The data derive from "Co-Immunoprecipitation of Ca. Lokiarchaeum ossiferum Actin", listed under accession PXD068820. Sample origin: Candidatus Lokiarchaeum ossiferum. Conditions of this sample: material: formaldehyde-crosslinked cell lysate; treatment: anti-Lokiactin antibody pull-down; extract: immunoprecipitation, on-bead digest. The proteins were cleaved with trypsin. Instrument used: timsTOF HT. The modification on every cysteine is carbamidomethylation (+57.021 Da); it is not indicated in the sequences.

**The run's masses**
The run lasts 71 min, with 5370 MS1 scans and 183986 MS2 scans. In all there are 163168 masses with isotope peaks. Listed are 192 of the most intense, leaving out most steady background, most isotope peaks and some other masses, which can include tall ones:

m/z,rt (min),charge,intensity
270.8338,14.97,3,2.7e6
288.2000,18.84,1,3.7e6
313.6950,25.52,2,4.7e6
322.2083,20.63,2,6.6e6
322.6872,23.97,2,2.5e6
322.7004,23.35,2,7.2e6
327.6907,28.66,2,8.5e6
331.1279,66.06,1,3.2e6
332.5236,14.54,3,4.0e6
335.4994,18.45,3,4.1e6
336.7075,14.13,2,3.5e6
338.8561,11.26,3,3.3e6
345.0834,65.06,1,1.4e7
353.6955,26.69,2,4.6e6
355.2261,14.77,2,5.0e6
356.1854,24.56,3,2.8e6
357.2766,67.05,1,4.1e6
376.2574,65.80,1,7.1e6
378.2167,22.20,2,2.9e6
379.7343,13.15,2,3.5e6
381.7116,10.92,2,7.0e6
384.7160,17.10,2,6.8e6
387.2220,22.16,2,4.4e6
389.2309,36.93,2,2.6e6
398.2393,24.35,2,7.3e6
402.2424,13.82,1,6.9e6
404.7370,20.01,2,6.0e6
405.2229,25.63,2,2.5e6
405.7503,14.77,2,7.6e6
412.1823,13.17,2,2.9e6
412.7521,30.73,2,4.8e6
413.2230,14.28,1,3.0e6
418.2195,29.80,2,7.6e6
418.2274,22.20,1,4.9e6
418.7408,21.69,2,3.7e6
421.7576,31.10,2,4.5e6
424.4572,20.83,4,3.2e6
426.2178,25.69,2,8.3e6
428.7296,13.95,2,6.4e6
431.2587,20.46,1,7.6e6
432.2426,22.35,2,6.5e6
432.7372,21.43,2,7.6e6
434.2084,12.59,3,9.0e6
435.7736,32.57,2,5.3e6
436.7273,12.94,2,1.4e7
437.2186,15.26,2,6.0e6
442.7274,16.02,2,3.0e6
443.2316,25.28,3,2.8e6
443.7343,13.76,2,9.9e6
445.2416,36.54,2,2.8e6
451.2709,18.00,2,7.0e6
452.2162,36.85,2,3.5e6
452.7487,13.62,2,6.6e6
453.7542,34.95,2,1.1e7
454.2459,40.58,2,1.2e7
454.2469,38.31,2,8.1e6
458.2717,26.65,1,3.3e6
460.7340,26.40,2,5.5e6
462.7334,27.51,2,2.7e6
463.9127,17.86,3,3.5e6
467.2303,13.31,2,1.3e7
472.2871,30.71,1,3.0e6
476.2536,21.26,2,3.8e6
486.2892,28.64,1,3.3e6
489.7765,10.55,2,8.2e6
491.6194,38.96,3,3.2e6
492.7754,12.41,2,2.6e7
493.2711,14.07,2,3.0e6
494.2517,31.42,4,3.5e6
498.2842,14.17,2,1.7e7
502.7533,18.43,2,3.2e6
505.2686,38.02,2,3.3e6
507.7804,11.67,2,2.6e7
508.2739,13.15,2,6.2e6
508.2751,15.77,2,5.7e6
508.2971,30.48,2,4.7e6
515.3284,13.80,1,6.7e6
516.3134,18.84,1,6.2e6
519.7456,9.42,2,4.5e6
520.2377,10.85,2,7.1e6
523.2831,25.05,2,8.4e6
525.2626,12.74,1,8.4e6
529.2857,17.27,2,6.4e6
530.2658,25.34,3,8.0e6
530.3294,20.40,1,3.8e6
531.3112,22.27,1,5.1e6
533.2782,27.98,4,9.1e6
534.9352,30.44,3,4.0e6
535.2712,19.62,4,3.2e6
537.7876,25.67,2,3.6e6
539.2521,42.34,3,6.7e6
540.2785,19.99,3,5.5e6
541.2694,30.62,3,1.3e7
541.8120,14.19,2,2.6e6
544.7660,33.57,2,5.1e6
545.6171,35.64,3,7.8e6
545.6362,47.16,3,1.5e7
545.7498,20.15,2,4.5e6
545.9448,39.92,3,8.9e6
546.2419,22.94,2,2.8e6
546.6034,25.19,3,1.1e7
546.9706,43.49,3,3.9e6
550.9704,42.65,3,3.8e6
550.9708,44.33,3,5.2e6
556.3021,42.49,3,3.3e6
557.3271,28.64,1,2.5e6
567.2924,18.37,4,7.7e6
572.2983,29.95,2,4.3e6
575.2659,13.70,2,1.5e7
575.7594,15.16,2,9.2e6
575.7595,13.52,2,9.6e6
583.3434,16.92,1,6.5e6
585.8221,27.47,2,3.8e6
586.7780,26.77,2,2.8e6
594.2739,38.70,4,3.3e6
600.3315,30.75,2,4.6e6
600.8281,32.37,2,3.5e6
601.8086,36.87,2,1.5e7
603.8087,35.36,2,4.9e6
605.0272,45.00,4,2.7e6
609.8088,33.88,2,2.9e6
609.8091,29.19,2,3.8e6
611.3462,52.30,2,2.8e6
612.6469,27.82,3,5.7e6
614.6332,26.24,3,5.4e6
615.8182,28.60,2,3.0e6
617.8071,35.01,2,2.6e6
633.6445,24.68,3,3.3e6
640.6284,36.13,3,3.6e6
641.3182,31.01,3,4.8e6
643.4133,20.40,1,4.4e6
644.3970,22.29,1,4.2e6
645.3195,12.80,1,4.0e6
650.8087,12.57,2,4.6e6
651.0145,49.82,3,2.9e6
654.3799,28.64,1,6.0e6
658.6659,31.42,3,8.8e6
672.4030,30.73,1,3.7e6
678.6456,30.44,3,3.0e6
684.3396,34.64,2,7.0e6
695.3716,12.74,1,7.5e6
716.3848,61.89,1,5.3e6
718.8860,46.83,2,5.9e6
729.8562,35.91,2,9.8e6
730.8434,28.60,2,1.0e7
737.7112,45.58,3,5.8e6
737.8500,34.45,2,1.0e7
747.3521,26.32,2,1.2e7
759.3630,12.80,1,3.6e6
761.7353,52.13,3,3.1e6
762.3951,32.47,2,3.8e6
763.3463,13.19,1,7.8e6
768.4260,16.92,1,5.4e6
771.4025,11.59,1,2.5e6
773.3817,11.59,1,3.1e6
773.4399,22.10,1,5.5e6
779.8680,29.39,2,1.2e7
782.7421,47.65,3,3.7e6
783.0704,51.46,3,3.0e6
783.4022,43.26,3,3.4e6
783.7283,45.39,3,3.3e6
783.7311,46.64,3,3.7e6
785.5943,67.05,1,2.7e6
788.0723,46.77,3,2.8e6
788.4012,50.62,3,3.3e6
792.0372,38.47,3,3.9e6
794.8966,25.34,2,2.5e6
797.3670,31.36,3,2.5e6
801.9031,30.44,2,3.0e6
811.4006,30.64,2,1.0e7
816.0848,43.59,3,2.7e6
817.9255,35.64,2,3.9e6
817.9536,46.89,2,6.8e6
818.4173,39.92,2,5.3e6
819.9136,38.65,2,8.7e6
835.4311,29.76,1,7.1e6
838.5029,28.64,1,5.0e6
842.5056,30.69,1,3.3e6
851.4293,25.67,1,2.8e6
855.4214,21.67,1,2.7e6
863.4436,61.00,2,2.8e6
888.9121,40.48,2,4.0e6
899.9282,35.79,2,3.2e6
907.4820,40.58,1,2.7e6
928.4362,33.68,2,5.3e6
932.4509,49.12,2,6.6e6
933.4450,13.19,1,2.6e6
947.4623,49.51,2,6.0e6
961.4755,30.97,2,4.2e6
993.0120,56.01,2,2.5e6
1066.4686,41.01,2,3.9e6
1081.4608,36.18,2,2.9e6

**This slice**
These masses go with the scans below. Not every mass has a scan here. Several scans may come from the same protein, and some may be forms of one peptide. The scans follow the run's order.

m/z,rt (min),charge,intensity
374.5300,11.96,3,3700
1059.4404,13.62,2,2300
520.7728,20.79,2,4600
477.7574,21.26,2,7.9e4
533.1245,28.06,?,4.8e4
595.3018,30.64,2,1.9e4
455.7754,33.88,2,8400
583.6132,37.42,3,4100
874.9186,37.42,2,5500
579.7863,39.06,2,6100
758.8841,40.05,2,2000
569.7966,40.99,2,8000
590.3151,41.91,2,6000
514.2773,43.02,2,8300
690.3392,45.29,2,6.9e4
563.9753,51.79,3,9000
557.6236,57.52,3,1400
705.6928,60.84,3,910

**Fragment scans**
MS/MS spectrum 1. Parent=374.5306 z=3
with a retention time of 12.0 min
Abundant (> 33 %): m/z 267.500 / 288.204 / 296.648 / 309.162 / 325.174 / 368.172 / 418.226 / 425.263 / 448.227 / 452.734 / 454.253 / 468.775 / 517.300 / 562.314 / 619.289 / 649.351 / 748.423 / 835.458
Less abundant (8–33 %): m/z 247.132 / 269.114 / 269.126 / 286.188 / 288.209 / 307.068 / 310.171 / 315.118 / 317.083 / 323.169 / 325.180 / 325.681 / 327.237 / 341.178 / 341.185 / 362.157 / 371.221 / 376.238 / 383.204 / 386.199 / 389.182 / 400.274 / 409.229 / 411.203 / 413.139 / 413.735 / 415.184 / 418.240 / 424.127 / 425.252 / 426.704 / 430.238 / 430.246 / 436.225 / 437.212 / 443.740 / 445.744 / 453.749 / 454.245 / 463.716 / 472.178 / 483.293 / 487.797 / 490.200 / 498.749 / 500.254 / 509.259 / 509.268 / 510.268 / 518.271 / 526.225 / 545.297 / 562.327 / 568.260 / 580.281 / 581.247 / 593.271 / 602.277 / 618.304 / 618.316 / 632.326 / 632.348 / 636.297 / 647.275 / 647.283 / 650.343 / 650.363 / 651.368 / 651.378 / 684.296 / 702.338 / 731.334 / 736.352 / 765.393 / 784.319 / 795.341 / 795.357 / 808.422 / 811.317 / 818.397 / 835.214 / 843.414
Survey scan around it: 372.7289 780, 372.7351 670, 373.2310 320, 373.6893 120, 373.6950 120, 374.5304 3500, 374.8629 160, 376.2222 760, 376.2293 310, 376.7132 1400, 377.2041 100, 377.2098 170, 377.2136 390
ID: SQASVSHHLR (prob. 0.99)
Peak identities:
288.204	y2
425.263	y3
562.327	y4
649.351	y5
325.180	y5++
748.423	y6
835.458	y7
418.226	y7++
453.749	y8++
545.297	y4-NH3
632.326	y5-NH3
409.229	y7-H2O++
509.268	y9-NH3++
269.126	b3-H2O

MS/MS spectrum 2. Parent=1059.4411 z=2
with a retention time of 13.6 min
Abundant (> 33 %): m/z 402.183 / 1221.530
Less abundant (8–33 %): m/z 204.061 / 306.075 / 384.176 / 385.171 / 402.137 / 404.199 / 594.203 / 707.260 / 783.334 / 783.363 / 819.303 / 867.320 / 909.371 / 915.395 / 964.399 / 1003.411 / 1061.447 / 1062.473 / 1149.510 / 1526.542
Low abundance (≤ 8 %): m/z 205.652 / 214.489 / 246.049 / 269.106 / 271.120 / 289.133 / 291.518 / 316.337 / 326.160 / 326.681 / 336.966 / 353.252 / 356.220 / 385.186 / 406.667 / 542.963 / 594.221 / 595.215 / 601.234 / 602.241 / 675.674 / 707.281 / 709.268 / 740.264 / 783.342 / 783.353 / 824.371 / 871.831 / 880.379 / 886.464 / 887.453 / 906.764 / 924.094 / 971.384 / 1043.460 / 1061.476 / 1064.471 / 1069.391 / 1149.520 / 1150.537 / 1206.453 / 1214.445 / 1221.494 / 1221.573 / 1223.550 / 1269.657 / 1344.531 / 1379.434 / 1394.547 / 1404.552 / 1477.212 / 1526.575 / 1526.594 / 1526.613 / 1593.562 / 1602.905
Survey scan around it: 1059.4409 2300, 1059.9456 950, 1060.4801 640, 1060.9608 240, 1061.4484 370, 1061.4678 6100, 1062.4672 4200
ID: no reliable match

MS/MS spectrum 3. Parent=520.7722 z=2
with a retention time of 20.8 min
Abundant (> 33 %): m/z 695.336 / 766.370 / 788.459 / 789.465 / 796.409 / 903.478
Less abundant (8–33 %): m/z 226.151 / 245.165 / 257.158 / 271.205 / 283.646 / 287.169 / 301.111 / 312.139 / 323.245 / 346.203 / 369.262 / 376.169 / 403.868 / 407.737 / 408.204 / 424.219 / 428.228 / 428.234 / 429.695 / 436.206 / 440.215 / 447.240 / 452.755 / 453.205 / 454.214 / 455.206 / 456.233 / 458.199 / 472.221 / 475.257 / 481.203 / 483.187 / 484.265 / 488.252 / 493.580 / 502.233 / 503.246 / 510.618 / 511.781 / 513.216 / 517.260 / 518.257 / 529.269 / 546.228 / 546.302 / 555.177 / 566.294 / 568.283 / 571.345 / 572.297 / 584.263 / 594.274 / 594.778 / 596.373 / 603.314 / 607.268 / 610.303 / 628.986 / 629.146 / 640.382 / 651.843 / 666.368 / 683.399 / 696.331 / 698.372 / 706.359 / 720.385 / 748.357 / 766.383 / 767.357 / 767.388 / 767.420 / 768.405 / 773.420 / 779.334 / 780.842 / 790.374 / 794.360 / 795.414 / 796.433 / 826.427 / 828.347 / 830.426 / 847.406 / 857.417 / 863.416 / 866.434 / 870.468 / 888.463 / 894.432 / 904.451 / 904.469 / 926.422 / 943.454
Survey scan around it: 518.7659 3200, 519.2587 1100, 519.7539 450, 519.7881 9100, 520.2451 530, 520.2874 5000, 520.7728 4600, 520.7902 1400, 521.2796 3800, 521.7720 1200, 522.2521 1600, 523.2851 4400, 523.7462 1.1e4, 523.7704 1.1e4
ID: HDSLLEAQK (prob. 0.99)
Peak identities:
346.203	y3
475.257	y4
788.459	y7
903.478	y8
453.205	b4
566.294	b5
283.646	b5++
695.336	b6
766.370	b7
894.432	b8
683.399	y6-H2O
748.357	b7-H2O
866.434	a8

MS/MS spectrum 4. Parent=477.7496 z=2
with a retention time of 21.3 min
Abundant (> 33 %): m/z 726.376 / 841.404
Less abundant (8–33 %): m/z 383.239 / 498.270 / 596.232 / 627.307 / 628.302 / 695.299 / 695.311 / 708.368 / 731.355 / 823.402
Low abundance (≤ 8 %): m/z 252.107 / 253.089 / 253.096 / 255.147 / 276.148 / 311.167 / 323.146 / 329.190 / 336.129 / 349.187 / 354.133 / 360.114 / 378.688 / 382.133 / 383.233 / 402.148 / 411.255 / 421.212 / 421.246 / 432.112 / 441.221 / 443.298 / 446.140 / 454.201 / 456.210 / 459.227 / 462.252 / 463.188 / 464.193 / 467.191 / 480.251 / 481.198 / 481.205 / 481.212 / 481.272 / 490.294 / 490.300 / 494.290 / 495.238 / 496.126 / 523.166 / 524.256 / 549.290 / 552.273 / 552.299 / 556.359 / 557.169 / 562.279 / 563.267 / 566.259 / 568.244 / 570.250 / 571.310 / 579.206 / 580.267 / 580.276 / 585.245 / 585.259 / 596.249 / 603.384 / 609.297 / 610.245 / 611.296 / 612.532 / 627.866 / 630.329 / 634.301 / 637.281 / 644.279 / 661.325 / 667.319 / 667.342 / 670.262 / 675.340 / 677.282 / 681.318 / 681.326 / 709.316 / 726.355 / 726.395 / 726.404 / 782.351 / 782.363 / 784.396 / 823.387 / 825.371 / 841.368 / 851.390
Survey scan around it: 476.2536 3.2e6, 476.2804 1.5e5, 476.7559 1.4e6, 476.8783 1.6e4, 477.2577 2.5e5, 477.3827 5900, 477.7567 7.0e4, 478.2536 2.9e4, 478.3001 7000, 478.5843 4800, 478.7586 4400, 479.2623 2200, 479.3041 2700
ID: IDVEDHVK (prob. 0.99)
Peak identities:
383.239	y3
498.270	y4
627.307	y5
726.376	y6
841.404	y7
709.316	b6
480.251	y4-H2O
609.297	y5-H2O
708.368	y6-H2O
823.387	y7-H2O
681.318	a6
382.133	int. EDH
481.205	int. VEDH

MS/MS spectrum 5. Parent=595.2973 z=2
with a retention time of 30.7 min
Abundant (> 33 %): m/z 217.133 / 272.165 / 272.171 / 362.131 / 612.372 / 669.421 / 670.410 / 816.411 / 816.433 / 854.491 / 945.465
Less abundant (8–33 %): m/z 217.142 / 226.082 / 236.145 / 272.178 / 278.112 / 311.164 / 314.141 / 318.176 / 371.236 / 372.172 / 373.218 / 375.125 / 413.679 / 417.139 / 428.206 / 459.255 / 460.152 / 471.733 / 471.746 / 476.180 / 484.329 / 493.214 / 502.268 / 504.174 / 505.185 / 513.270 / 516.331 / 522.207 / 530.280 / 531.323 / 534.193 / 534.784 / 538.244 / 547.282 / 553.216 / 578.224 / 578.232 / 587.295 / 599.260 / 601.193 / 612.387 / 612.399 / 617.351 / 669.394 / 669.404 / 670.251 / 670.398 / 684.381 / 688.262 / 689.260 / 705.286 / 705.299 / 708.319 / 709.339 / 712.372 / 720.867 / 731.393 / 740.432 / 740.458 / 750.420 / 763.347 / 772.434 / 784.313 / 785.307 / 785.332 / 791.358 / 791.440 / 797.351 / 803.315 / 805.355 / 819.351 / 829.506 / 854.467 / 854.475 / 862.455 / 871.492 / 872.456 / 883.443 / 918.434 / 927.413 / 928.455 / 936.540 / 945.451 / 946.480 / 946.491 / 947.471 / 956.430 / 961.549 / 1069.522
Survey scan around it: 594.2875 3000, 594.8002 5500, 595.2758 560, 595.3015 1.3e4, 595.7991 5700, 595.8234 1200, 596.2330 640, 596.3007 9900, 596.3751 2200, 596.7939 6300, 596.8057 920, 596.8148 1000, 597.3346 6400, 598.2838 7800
ID: GDYNAGQIVPR (prob. 0.90)
Peak identities:
272.171	y2
371.236	y3
484.329	y4
612.387	y5
669.404	y6
740.432	y7
854.491	y8
578.224	b6
819.351	b8
918.434	b9
504.174	b5-NH3
688.262	b7-H2O
689.260	b7-NH3

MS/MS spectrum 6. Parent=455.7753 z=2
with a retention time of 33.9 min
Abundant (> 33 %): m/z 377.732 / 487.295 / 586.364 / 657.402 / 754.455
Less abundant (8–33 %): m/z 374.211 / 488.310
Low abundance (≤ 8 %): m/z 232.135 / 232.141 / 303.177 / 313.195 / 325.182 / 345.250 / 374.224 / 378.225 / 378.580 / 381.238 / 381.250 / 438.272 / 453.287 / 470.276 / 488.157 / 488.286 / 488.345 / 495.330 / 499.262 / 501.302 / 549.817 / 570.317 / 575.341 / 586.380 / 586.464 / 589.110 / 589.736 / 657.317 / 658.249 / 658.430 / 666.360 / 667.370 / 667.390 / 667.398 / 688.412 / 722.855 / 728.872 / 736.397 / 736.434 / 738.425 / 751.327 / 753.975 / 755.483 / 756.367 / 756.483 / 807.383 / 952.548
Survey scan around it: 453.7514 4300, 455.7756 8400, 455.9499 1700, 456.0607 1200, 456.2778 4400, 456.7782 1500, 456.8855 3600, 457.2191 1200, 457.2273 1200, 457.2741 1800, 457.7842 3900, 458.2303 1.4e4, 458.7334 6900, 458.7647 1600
ID: GVPAVLAAGR (prob. 0.99)
Peak identities:
232.141	y2
303.177	y3
374.211	y4
487.295	y5
586.364	y6
657.402	y7
754.455	y8
377.732	y8++
325.182	b4
736.434	b9
470.276	y5-NH3
381.250	int. PAVL

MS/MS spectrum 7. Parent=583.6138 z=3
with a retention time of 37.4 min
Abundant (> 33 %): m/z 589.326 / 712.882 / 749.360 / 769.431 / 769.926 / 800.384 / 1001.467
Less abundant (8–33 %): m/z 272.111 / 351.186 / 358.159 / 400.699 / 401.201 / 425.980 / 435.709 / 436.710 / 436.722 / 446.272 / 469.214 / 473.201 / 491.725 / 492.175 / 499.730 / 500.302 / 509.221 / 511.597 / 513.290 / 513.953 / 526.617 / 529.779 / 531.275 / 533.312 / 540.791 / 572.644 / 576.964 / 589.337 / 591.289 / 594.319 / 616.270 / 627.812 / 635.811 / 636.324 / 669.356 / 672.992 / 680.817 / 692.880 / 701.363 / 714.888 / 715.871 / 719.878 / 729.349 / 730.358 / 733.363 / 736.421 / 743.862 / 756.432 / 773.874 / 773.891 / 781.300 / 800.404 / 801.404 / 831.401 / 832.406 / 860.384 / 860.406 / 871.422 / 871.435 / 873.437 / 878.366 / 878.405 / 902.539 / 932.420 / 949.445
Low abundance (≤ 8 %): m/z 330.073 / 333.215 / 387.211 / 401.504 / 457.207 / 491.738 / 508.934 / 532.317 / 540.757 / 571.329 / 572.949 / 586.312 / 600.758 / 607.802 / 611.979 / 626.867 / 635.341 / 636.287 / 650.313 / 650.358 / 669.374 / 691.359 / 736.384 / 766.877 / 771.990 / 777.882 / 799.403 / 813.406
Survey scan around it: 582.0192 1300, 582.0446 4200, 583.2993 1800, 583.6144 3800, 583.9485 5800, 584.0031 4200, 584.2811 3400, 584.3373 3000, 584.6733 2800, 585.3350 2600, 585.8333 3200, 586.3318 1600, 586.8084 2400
ID: SDYLHIAAECGSQVAK (prob. 0.99)
Peak identities:
532.317	y5
589.326	y6
749.360	y7
878.405	y8
949.445	y9
635.811	y12++
773.891	y14++
831.401	y15++
616.270	b5
729.349	b6
800.384	b7
400.699	b7++
871.435	b8
571.329	y6-H2O
860.384	y8-H2O
932.420	y9-NH3
491.738	b9-H2O++
701.363	a6

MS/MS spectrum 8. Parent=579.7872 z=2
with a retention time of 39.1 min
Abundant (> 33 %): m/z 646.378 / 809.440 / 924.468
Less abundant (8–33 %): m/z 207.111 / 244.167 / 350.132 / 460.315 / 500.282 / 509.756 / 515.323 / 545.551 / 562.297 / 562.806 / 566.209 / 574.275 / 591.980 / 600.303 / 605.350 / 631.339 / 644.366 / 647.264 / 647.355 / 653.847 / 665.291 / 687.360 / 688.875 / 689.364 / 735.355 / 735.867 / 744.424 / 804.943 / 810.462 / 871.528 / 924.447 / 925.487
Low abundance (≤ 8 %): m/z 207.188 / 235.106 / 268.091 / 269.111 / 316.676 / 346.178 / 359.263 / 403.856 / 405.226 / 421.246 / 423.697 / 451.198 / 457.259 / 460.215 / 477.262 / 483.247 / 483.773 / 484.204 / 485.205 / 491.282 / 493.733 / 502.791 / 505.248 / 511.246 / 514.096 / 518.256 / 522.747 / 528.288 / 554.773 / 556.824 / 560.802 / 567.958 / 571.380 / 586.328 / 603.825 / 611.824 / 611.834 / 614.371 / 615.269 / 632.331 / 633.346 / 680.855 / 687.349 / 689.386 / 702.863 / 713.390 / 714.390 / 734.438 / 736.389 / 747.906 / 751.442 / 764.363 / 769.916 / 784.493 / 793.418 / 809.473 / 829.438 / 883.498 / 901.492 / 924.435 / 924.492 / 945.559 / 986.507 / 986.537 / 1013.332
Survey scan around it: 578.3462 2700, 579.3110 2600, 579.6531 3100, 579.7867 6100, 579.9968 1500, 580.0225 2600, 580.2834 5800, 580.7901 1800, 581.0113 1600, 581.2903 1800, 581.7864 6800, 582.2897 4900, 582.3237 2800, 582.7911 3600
ID: SFDYGETVLK (prob. 0.98)
Peak identities:
359.263	y3
460.315	y4
646.378	y6
809.440	y7
405.226	y7++
924.468	y8
235.106	b2
350.132	b3
207.111	a2

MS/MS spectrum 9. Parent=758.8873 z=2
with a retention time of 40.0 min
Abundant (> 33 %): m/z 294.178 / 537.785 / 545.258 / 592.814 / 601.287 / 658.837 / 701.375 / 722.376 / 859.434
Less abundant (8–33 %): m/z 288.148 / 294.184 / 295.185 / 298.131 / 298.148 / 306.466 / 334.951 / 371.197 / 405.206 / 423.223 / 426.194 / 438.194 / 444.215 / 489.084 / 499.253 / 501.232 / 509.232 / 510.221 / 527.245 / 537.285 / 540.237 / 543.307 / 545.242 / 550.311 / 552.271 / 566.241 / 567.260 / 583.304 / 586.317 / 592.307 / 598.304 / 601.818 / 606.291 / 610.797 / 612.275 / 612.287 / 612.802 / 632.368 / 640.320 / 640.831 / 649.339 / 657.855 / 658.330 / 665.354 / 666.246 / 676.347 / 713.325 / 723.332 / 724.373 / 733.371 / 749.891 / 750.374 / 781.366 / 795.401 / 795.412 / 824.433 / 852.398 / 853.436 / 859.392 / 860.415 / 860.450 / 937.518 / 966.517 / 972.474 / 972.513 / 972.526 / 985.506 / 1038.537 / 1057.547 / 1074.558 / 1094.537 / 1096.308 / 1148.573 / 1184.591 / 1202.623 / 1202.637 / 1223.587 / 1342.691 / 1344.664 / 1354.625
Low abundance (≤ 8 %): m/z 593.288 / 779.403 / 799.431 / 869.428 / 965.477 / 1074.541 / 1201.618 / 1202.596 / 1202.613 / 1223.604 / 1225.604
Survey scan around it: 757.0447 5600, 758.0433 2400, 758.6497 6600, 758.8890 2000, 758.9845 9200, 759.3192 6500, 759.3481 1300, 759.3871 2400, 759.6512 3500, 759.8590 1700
ID: DSIQTIHGIEEFK (prob. 0.99)
Peak identities:
294.184	y2
423.223	y3
552.271	y4
665.354	y5
722.376	y6
859.434	y7
972.513	y8
537.285	y9++
1201.618	y10
657.855	y11++
701.375	y12++
444.215	b4
545.258	b5
658.330	b6
795.401	b7
1094.537	b10
1223.587	b11
612.287	b11++
405.206	y3-H2O
1184.591	y10-NH3
592.307	y10-H2O++
649.339	y11-NH3++
426.194	b4-H2O
527.245	b5-H2O
640.320	b6-H2O
749.891	prec-H2O++
750.374	prec-NH3++
1202.613	y10 M+1

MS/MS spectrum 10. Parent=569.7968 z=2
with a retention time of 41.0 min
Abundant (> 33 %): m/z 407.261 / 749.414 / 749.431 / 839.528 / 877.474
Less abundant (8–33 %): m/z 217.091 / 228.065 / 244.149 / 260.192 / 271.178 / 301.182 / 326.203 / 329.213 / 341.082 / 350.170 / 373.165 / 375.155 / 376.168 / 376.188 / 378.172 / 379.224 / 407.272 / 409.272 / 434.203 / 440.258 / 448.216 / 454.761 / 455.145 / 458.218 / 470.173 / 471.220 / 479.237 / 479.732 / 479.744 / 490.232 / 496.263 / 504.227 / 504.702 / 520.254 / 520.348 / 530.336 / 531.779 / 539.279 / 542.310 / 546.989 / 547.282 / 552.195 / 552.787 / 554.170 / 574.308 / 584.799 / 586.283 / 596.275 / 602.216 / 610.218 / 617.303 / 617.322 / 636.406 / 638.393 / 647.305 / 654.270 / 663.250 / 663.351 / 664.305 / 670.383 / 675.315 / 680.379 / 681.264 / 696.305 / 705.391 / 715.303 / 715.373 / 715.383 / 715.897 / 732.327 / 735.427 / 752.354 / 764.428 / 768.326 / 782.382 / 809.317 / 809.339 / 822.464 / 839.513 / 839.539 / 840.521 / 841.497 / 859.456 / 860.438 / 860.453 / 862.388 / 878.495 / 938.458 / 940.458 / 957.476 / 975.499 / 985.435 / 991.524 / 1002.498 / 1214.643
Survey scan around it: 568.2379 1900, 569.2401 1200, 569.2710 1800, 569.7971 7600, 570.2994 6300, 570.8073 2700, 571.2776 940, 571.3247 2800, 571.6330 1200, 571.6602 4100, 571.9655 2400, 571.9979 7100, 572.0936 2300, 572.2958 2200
ID: FNQNDIFIK (prob. 0.99)
Peak identities:
260.192	y2
407.261	y3
520.348	y4
749.414	y6
877.474	y7
991.524	y8
496.263	y8++
732.327	b6
859.456	y7-H2O
860.453	y7-NH3
602.216	b5-NH3
715.303	b6-NH3
471.220	int. QNDI

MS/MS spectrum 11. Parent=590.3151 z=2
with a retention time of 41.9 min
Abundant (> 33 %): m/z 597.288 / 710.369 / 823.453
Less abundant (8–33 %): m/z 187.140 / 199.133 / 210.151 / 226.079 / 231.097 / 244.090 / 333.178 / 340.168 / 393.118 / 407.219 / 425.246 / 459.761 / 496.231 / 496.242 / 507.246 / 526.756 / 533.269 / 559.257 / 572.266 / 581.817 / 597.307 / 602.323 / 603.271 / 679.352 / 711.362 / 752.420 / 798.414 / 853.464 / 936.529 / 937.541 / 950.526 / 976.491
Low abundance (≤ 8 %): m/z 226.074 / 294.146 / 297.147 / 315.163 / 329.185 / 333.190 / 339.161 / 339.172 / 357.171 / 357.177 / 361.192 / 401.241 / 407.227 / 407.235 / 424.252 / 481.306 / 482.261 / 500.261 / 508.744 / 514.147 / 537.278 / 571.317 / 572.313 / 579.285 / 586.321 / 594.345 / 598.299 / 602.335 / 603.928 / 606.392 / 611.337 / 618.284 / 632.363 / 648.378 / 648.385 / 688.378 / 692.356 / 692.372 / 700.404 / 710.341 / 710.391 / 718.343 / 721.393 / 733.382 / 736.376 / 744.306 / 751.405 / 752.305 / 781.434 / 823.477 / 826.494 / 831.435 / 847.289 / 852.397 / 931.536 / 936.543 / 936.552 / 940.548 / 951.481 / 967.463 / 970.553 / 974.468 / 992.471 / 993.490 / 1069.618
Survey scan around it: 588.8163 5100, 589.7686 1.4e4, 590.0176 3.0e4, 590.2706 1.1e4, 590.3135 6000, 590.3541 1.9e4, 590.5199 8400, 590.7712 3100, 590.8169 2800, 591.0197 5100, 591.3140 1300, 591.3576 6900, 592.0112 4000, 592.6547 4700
ID: ENLLLTYEGK (prob. 0.99)
Peak identities:
333.178	y3
496.242	y4
597.288	y5
710.369	y6
823.453	y7
936.543	y8
244.090	b2
357.177	b3
976.491	b8
315.163	y3-H2O
579.285	y5-H2O
692.356	y6-H2O
459.761	y8-H2O++
226.079	b2-H2O
339.161	b3-H2O
329.185	a3
507.246	int. LTYE

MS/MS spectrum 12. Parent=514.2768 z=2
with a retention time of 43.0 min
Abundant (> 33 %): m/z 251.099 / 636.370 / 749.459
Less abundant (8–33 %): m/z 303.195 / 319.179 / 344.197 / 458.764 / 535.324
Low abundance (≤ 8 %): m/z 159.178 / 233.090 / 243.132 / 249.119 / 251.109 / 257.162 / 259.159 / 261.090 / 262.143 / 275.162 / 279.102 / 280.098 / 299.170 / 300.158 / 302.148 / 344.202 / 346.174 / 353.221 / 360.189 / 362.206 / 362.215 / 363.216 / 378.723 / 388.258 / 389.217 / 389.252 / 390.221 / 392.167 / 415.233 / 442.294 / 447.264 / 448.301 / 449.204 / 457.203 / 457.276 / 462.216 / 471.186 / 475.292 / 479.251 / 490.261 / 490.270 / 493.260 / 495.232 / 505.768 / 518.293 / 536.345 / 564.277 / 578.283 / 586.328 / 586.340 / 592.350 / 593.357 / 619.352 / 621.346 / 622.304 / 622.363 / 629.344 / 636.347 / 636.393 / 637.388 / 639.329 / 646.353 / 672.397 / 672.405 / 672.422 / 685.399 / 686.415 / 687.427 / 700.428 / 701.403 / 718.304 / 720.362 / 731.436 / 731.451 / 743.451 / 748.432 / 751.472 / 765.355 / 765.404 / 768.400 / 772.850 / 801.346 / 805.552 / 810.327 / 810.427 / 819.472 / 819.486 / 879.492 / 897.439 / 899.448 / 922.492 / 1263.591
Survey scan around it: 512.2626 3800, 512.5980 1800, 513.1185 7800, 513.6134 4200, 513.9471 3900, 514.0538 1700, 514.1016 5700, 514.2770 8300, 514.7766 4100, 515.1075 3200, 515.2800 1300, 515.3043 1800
ID: DYITFIQK (prob. 0.98)
Peak identities:
388.258	y3
535.324	y4
636.370	y5
749.459	y6
279.102	b2
257.162	y2-H2O
518.293	y4-NH3
619.352	y5-NH3
731.451	y6-H2O
261.090	b2-H2O
251.099	a2
505.768	prec-NH3++
475.292	int. ITFI
490.270	int. TFIQ

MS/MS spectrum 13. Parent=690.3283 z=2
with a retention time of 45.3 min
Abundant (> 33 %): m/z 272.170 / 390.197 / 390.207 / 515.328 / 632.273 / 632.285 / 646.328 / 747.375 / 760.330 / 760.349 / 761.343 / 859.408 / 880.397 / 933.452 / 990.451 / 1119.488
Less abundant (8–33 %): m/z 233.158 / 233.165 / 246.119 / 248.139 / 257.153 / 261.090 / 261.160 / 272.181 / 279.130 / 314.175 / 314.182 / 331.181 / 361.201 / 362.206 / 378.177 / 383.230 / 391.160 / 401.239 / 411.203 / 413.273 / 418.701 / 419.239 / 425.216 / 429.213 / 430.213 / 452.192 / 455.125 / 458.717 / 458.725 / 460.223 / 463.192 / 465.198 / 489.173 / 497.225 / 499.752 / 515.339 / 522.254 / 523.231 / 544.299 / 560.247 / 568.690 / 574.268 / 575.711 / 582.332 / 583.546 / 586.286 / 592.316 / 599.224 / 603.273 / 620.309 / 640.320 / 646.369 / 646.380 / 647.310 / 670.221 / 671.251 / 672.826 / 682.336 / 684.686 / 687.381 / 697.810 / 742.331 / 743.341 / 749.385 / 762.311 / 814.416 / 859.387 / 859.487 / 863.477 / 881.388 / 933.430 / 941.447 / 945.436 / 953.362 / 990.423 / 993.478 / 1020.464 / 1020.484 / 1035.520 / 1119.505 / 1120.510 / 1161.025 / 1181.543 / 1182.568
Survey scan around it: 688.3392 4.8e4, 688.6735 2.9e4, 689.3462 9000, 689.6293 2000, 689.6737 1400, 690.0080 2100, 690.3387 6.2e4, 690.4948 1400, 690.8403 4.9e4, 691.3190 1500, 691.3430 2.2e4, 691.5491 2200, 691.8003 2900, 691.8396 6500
ID: FLEMVQNMDPR (prob. 0.99)
Peak identities:
272.170	y2
632.285	y5
760.349	y6
859.408	y7
430.213	y7++
990.451	y8
1119.488	y9
560.247	y9++
261.160	b2
390.207	b3
620.309	b5
742.331	y6-H2O
233.165	a2
362.206	a3
592.316	a5

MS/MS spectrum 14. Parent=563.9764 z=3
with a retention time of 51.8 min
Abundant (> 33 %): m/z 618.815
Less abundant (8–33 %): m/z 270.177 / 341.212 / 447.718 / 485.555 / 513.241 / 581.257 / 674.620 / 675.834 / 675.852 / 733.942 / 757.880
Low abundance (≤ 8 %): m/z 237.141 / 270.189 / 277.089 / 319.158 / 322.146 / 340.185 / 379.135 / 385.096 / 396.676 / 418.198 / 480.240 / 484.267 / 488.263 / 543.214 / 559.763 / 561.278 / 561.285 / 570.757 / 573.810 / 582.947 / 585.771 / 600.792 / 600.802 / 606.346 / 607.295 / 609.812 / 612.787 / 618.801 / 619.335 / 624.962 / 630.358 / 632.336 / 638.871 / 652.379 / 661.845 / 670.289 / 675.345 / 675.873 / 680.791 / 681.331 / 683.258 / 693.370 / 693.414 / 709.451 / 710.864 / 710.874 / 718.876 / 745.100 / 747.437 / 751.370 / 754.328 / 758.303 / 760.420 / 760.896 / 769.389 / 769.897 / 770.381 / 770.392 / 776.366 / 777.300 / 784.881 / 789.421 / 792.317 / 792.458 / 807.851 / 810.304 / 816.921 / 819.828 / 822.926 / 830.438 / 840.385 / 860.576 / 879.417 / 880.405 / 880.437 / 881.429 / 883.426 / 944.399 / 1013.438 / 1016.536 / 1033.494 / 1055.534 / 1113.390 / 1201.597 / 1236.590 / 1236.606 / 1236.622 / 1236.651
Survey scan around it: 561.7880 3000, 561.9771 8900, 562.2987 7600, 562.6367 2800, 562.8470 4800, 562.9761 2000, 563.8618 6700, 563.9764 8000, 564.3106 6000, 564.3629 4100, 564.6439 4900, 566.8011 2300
ID: GIVALPEIQHALEDGK (prob. 0.99)
Peak identities:
319.158	y3
561.285	y5
632.336	y6
769.389	y7
1236.622	y11
618.815	y11++
675.345	y12++
710.874	y13++
760.420	y14++
270.177	b3
341.212	b4
751.370	y7-H2O
879.417	y8-H2O
880.405	y8-NH3
609.812	y11-H2O++
340.185	int. LPE

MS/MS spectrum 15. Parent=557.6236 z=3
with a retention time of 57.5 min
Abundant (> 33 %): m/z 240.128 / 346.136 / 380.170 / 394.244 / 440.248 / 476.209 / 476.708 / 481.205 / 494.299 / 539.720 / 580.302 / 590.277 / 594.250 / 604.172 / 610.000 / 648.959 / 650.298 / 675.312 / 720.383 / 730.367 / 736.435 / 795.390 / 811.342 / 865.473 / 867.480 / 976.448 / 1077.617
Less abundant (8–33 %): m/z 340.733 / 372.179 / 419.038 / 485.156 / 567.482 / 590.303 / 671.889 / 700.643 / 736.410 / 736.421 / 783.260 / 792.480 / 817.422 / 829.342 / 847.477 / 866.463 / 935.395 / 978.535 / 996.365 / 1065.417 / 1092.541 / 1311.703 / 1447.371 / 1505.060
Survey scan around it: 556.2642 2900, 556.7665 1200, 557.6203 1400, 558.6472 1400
ID: GSTNAYVLEELYALK (prob. 0.90)
Peak identities:
494.299	y4
736.421	y6
865.473	y7
978.535	y8
1077.617	y9
1311.703	y11
594.250	b6
675.312	b7-H2O

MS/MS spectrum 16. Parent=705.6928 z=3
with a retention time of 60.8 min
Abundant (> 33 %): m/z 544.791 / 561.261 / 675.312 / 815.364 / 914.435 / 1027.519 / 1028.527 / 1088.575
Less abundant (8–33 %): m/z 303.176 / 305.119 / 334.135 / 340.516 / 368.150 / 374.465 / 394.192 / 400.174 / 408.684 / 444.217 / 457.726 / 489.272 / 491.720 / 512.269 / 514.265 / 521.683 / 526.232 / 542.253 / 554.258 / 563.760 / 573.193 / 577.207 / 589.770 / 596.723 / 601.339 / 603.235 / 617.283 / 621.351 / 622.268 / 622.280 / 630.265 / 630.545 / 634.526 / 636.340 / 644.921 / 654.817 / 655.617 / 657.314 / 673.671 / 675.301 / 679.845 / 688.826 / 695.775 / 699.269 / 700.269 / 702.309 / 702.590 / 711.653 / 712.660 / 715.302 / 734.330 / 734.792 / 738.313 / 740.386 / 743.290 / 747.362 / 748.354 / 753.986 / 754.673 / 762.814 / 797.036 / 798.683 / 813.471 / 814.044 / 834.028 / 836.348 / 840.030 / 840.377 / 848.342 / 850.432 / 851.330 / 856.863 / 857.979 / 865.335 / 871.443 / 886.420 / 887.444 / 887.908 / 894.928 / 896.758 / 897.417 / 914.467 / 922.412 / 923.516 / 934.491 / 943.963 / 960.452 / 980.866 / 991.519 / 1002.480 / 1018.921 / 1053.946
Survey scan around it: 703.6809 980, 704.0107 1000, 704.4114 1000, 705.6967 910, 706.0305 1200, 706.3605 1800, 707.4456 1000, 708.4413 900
ID: SDTHLNFVIPGANLFINDK (prob. 0.90)
Peak identities:
489.272	y4
636.340	y5
934.491	y8
991.519	y9
1088.575	y10
544.791	y10++
601.339	y11++
554.258	b5
815.364	b7
914.435	b8
457.726	b8++
1027.519	b9
514.265	b9++
740.386	b14++
897.417	b8-NH3
1028.527	b9 M+1

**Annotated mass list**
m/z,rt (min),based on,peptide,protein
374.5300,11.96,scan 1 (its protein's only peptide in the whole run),SQASVSHHLR,Regulator of RpoS (A0ABY6HYR7) (rests on one peptide)
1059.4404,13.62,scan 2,not assigned,-
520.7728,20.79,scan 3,HDSLLEAQK,Uncharacterized protein (A0ABY6HUU9)
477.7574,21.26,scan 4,IDVEDHVK,Uncharacterized protein (A0ABY6HRX1)
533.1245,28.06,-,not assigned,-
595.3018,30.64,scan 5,GDYNAGQIVPR,Uncharacterized protein (A0ABY6HRX1)
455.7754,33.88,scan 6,GVPAVLAAGR,Uncharacterized protein (A0ABY6HRX1)
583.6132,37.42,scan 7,SDYLHIAAECGSQVAK,Aminopeptidase (A0ABY6HTP2)
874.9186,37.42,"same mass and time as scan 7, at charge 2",SDYLHIAAECGSQVAK,Aminopeptidase (A0ABY6HTP2)
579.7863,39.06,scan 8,SFDYGETVLK,Aminopeptidase (A0ABY6HTP2)
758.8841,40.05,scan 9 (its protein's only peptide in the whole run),DSIQTIHGIEEFK,SnoaL-like domain-containing protein (A0ABY6HMI9) (rests on one peptide)
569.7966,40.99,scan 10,FNQNDIFIK,Uncharacterized protein (A0ABY6HRX1)
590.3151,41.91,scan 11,ENLLLTYEGK,Aminopeptidase (A0ABY6HTP2)
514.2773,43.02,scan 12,DYITFIQK,Aminopeptidase (A0ABY6HTP2)
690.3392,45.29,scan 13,FLEMVQNMDPR,Aminopeptidase (A0ABY6HTP2)
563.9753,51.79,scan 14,GIVALPEIQHALEDGK,Uncharacterized protein (A0ABY6HRX1)
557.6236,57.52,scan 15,GSTNAYVLEELYALK,Uncharacterized protein (A0ABY6HRX1)
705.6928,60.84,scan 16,SDTHLNFVIPGANLFINDK,Uncharacterized protein (A0ABY6HUU9)

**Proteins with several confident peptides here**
- Scans 3 and 16: 2 peptides of Uncharacterized protein (NEF87_003582, A0ABY6HUU9). These scans cover residues 305-313 and 334-352 of its 363 residues.
- Scans 4, 5, 6, 10, 14 and 15: 6 peptides of Uncharacterized protein (NEF87_002545, A0ABY6HRX1). These scans cover residues 24-39, 45-59, 68-78, 103-110, 115-123 and 132-141 of its 268 residues.
- Scans 7, 8, 11, 12 and 13: 5 peptides of Aminopeptidase (NEF87_003171, A0ABY6HTP2). These scans cover residues 227-236, 267-276, 566-573, 637-652 and 796-806 of its 827 residues.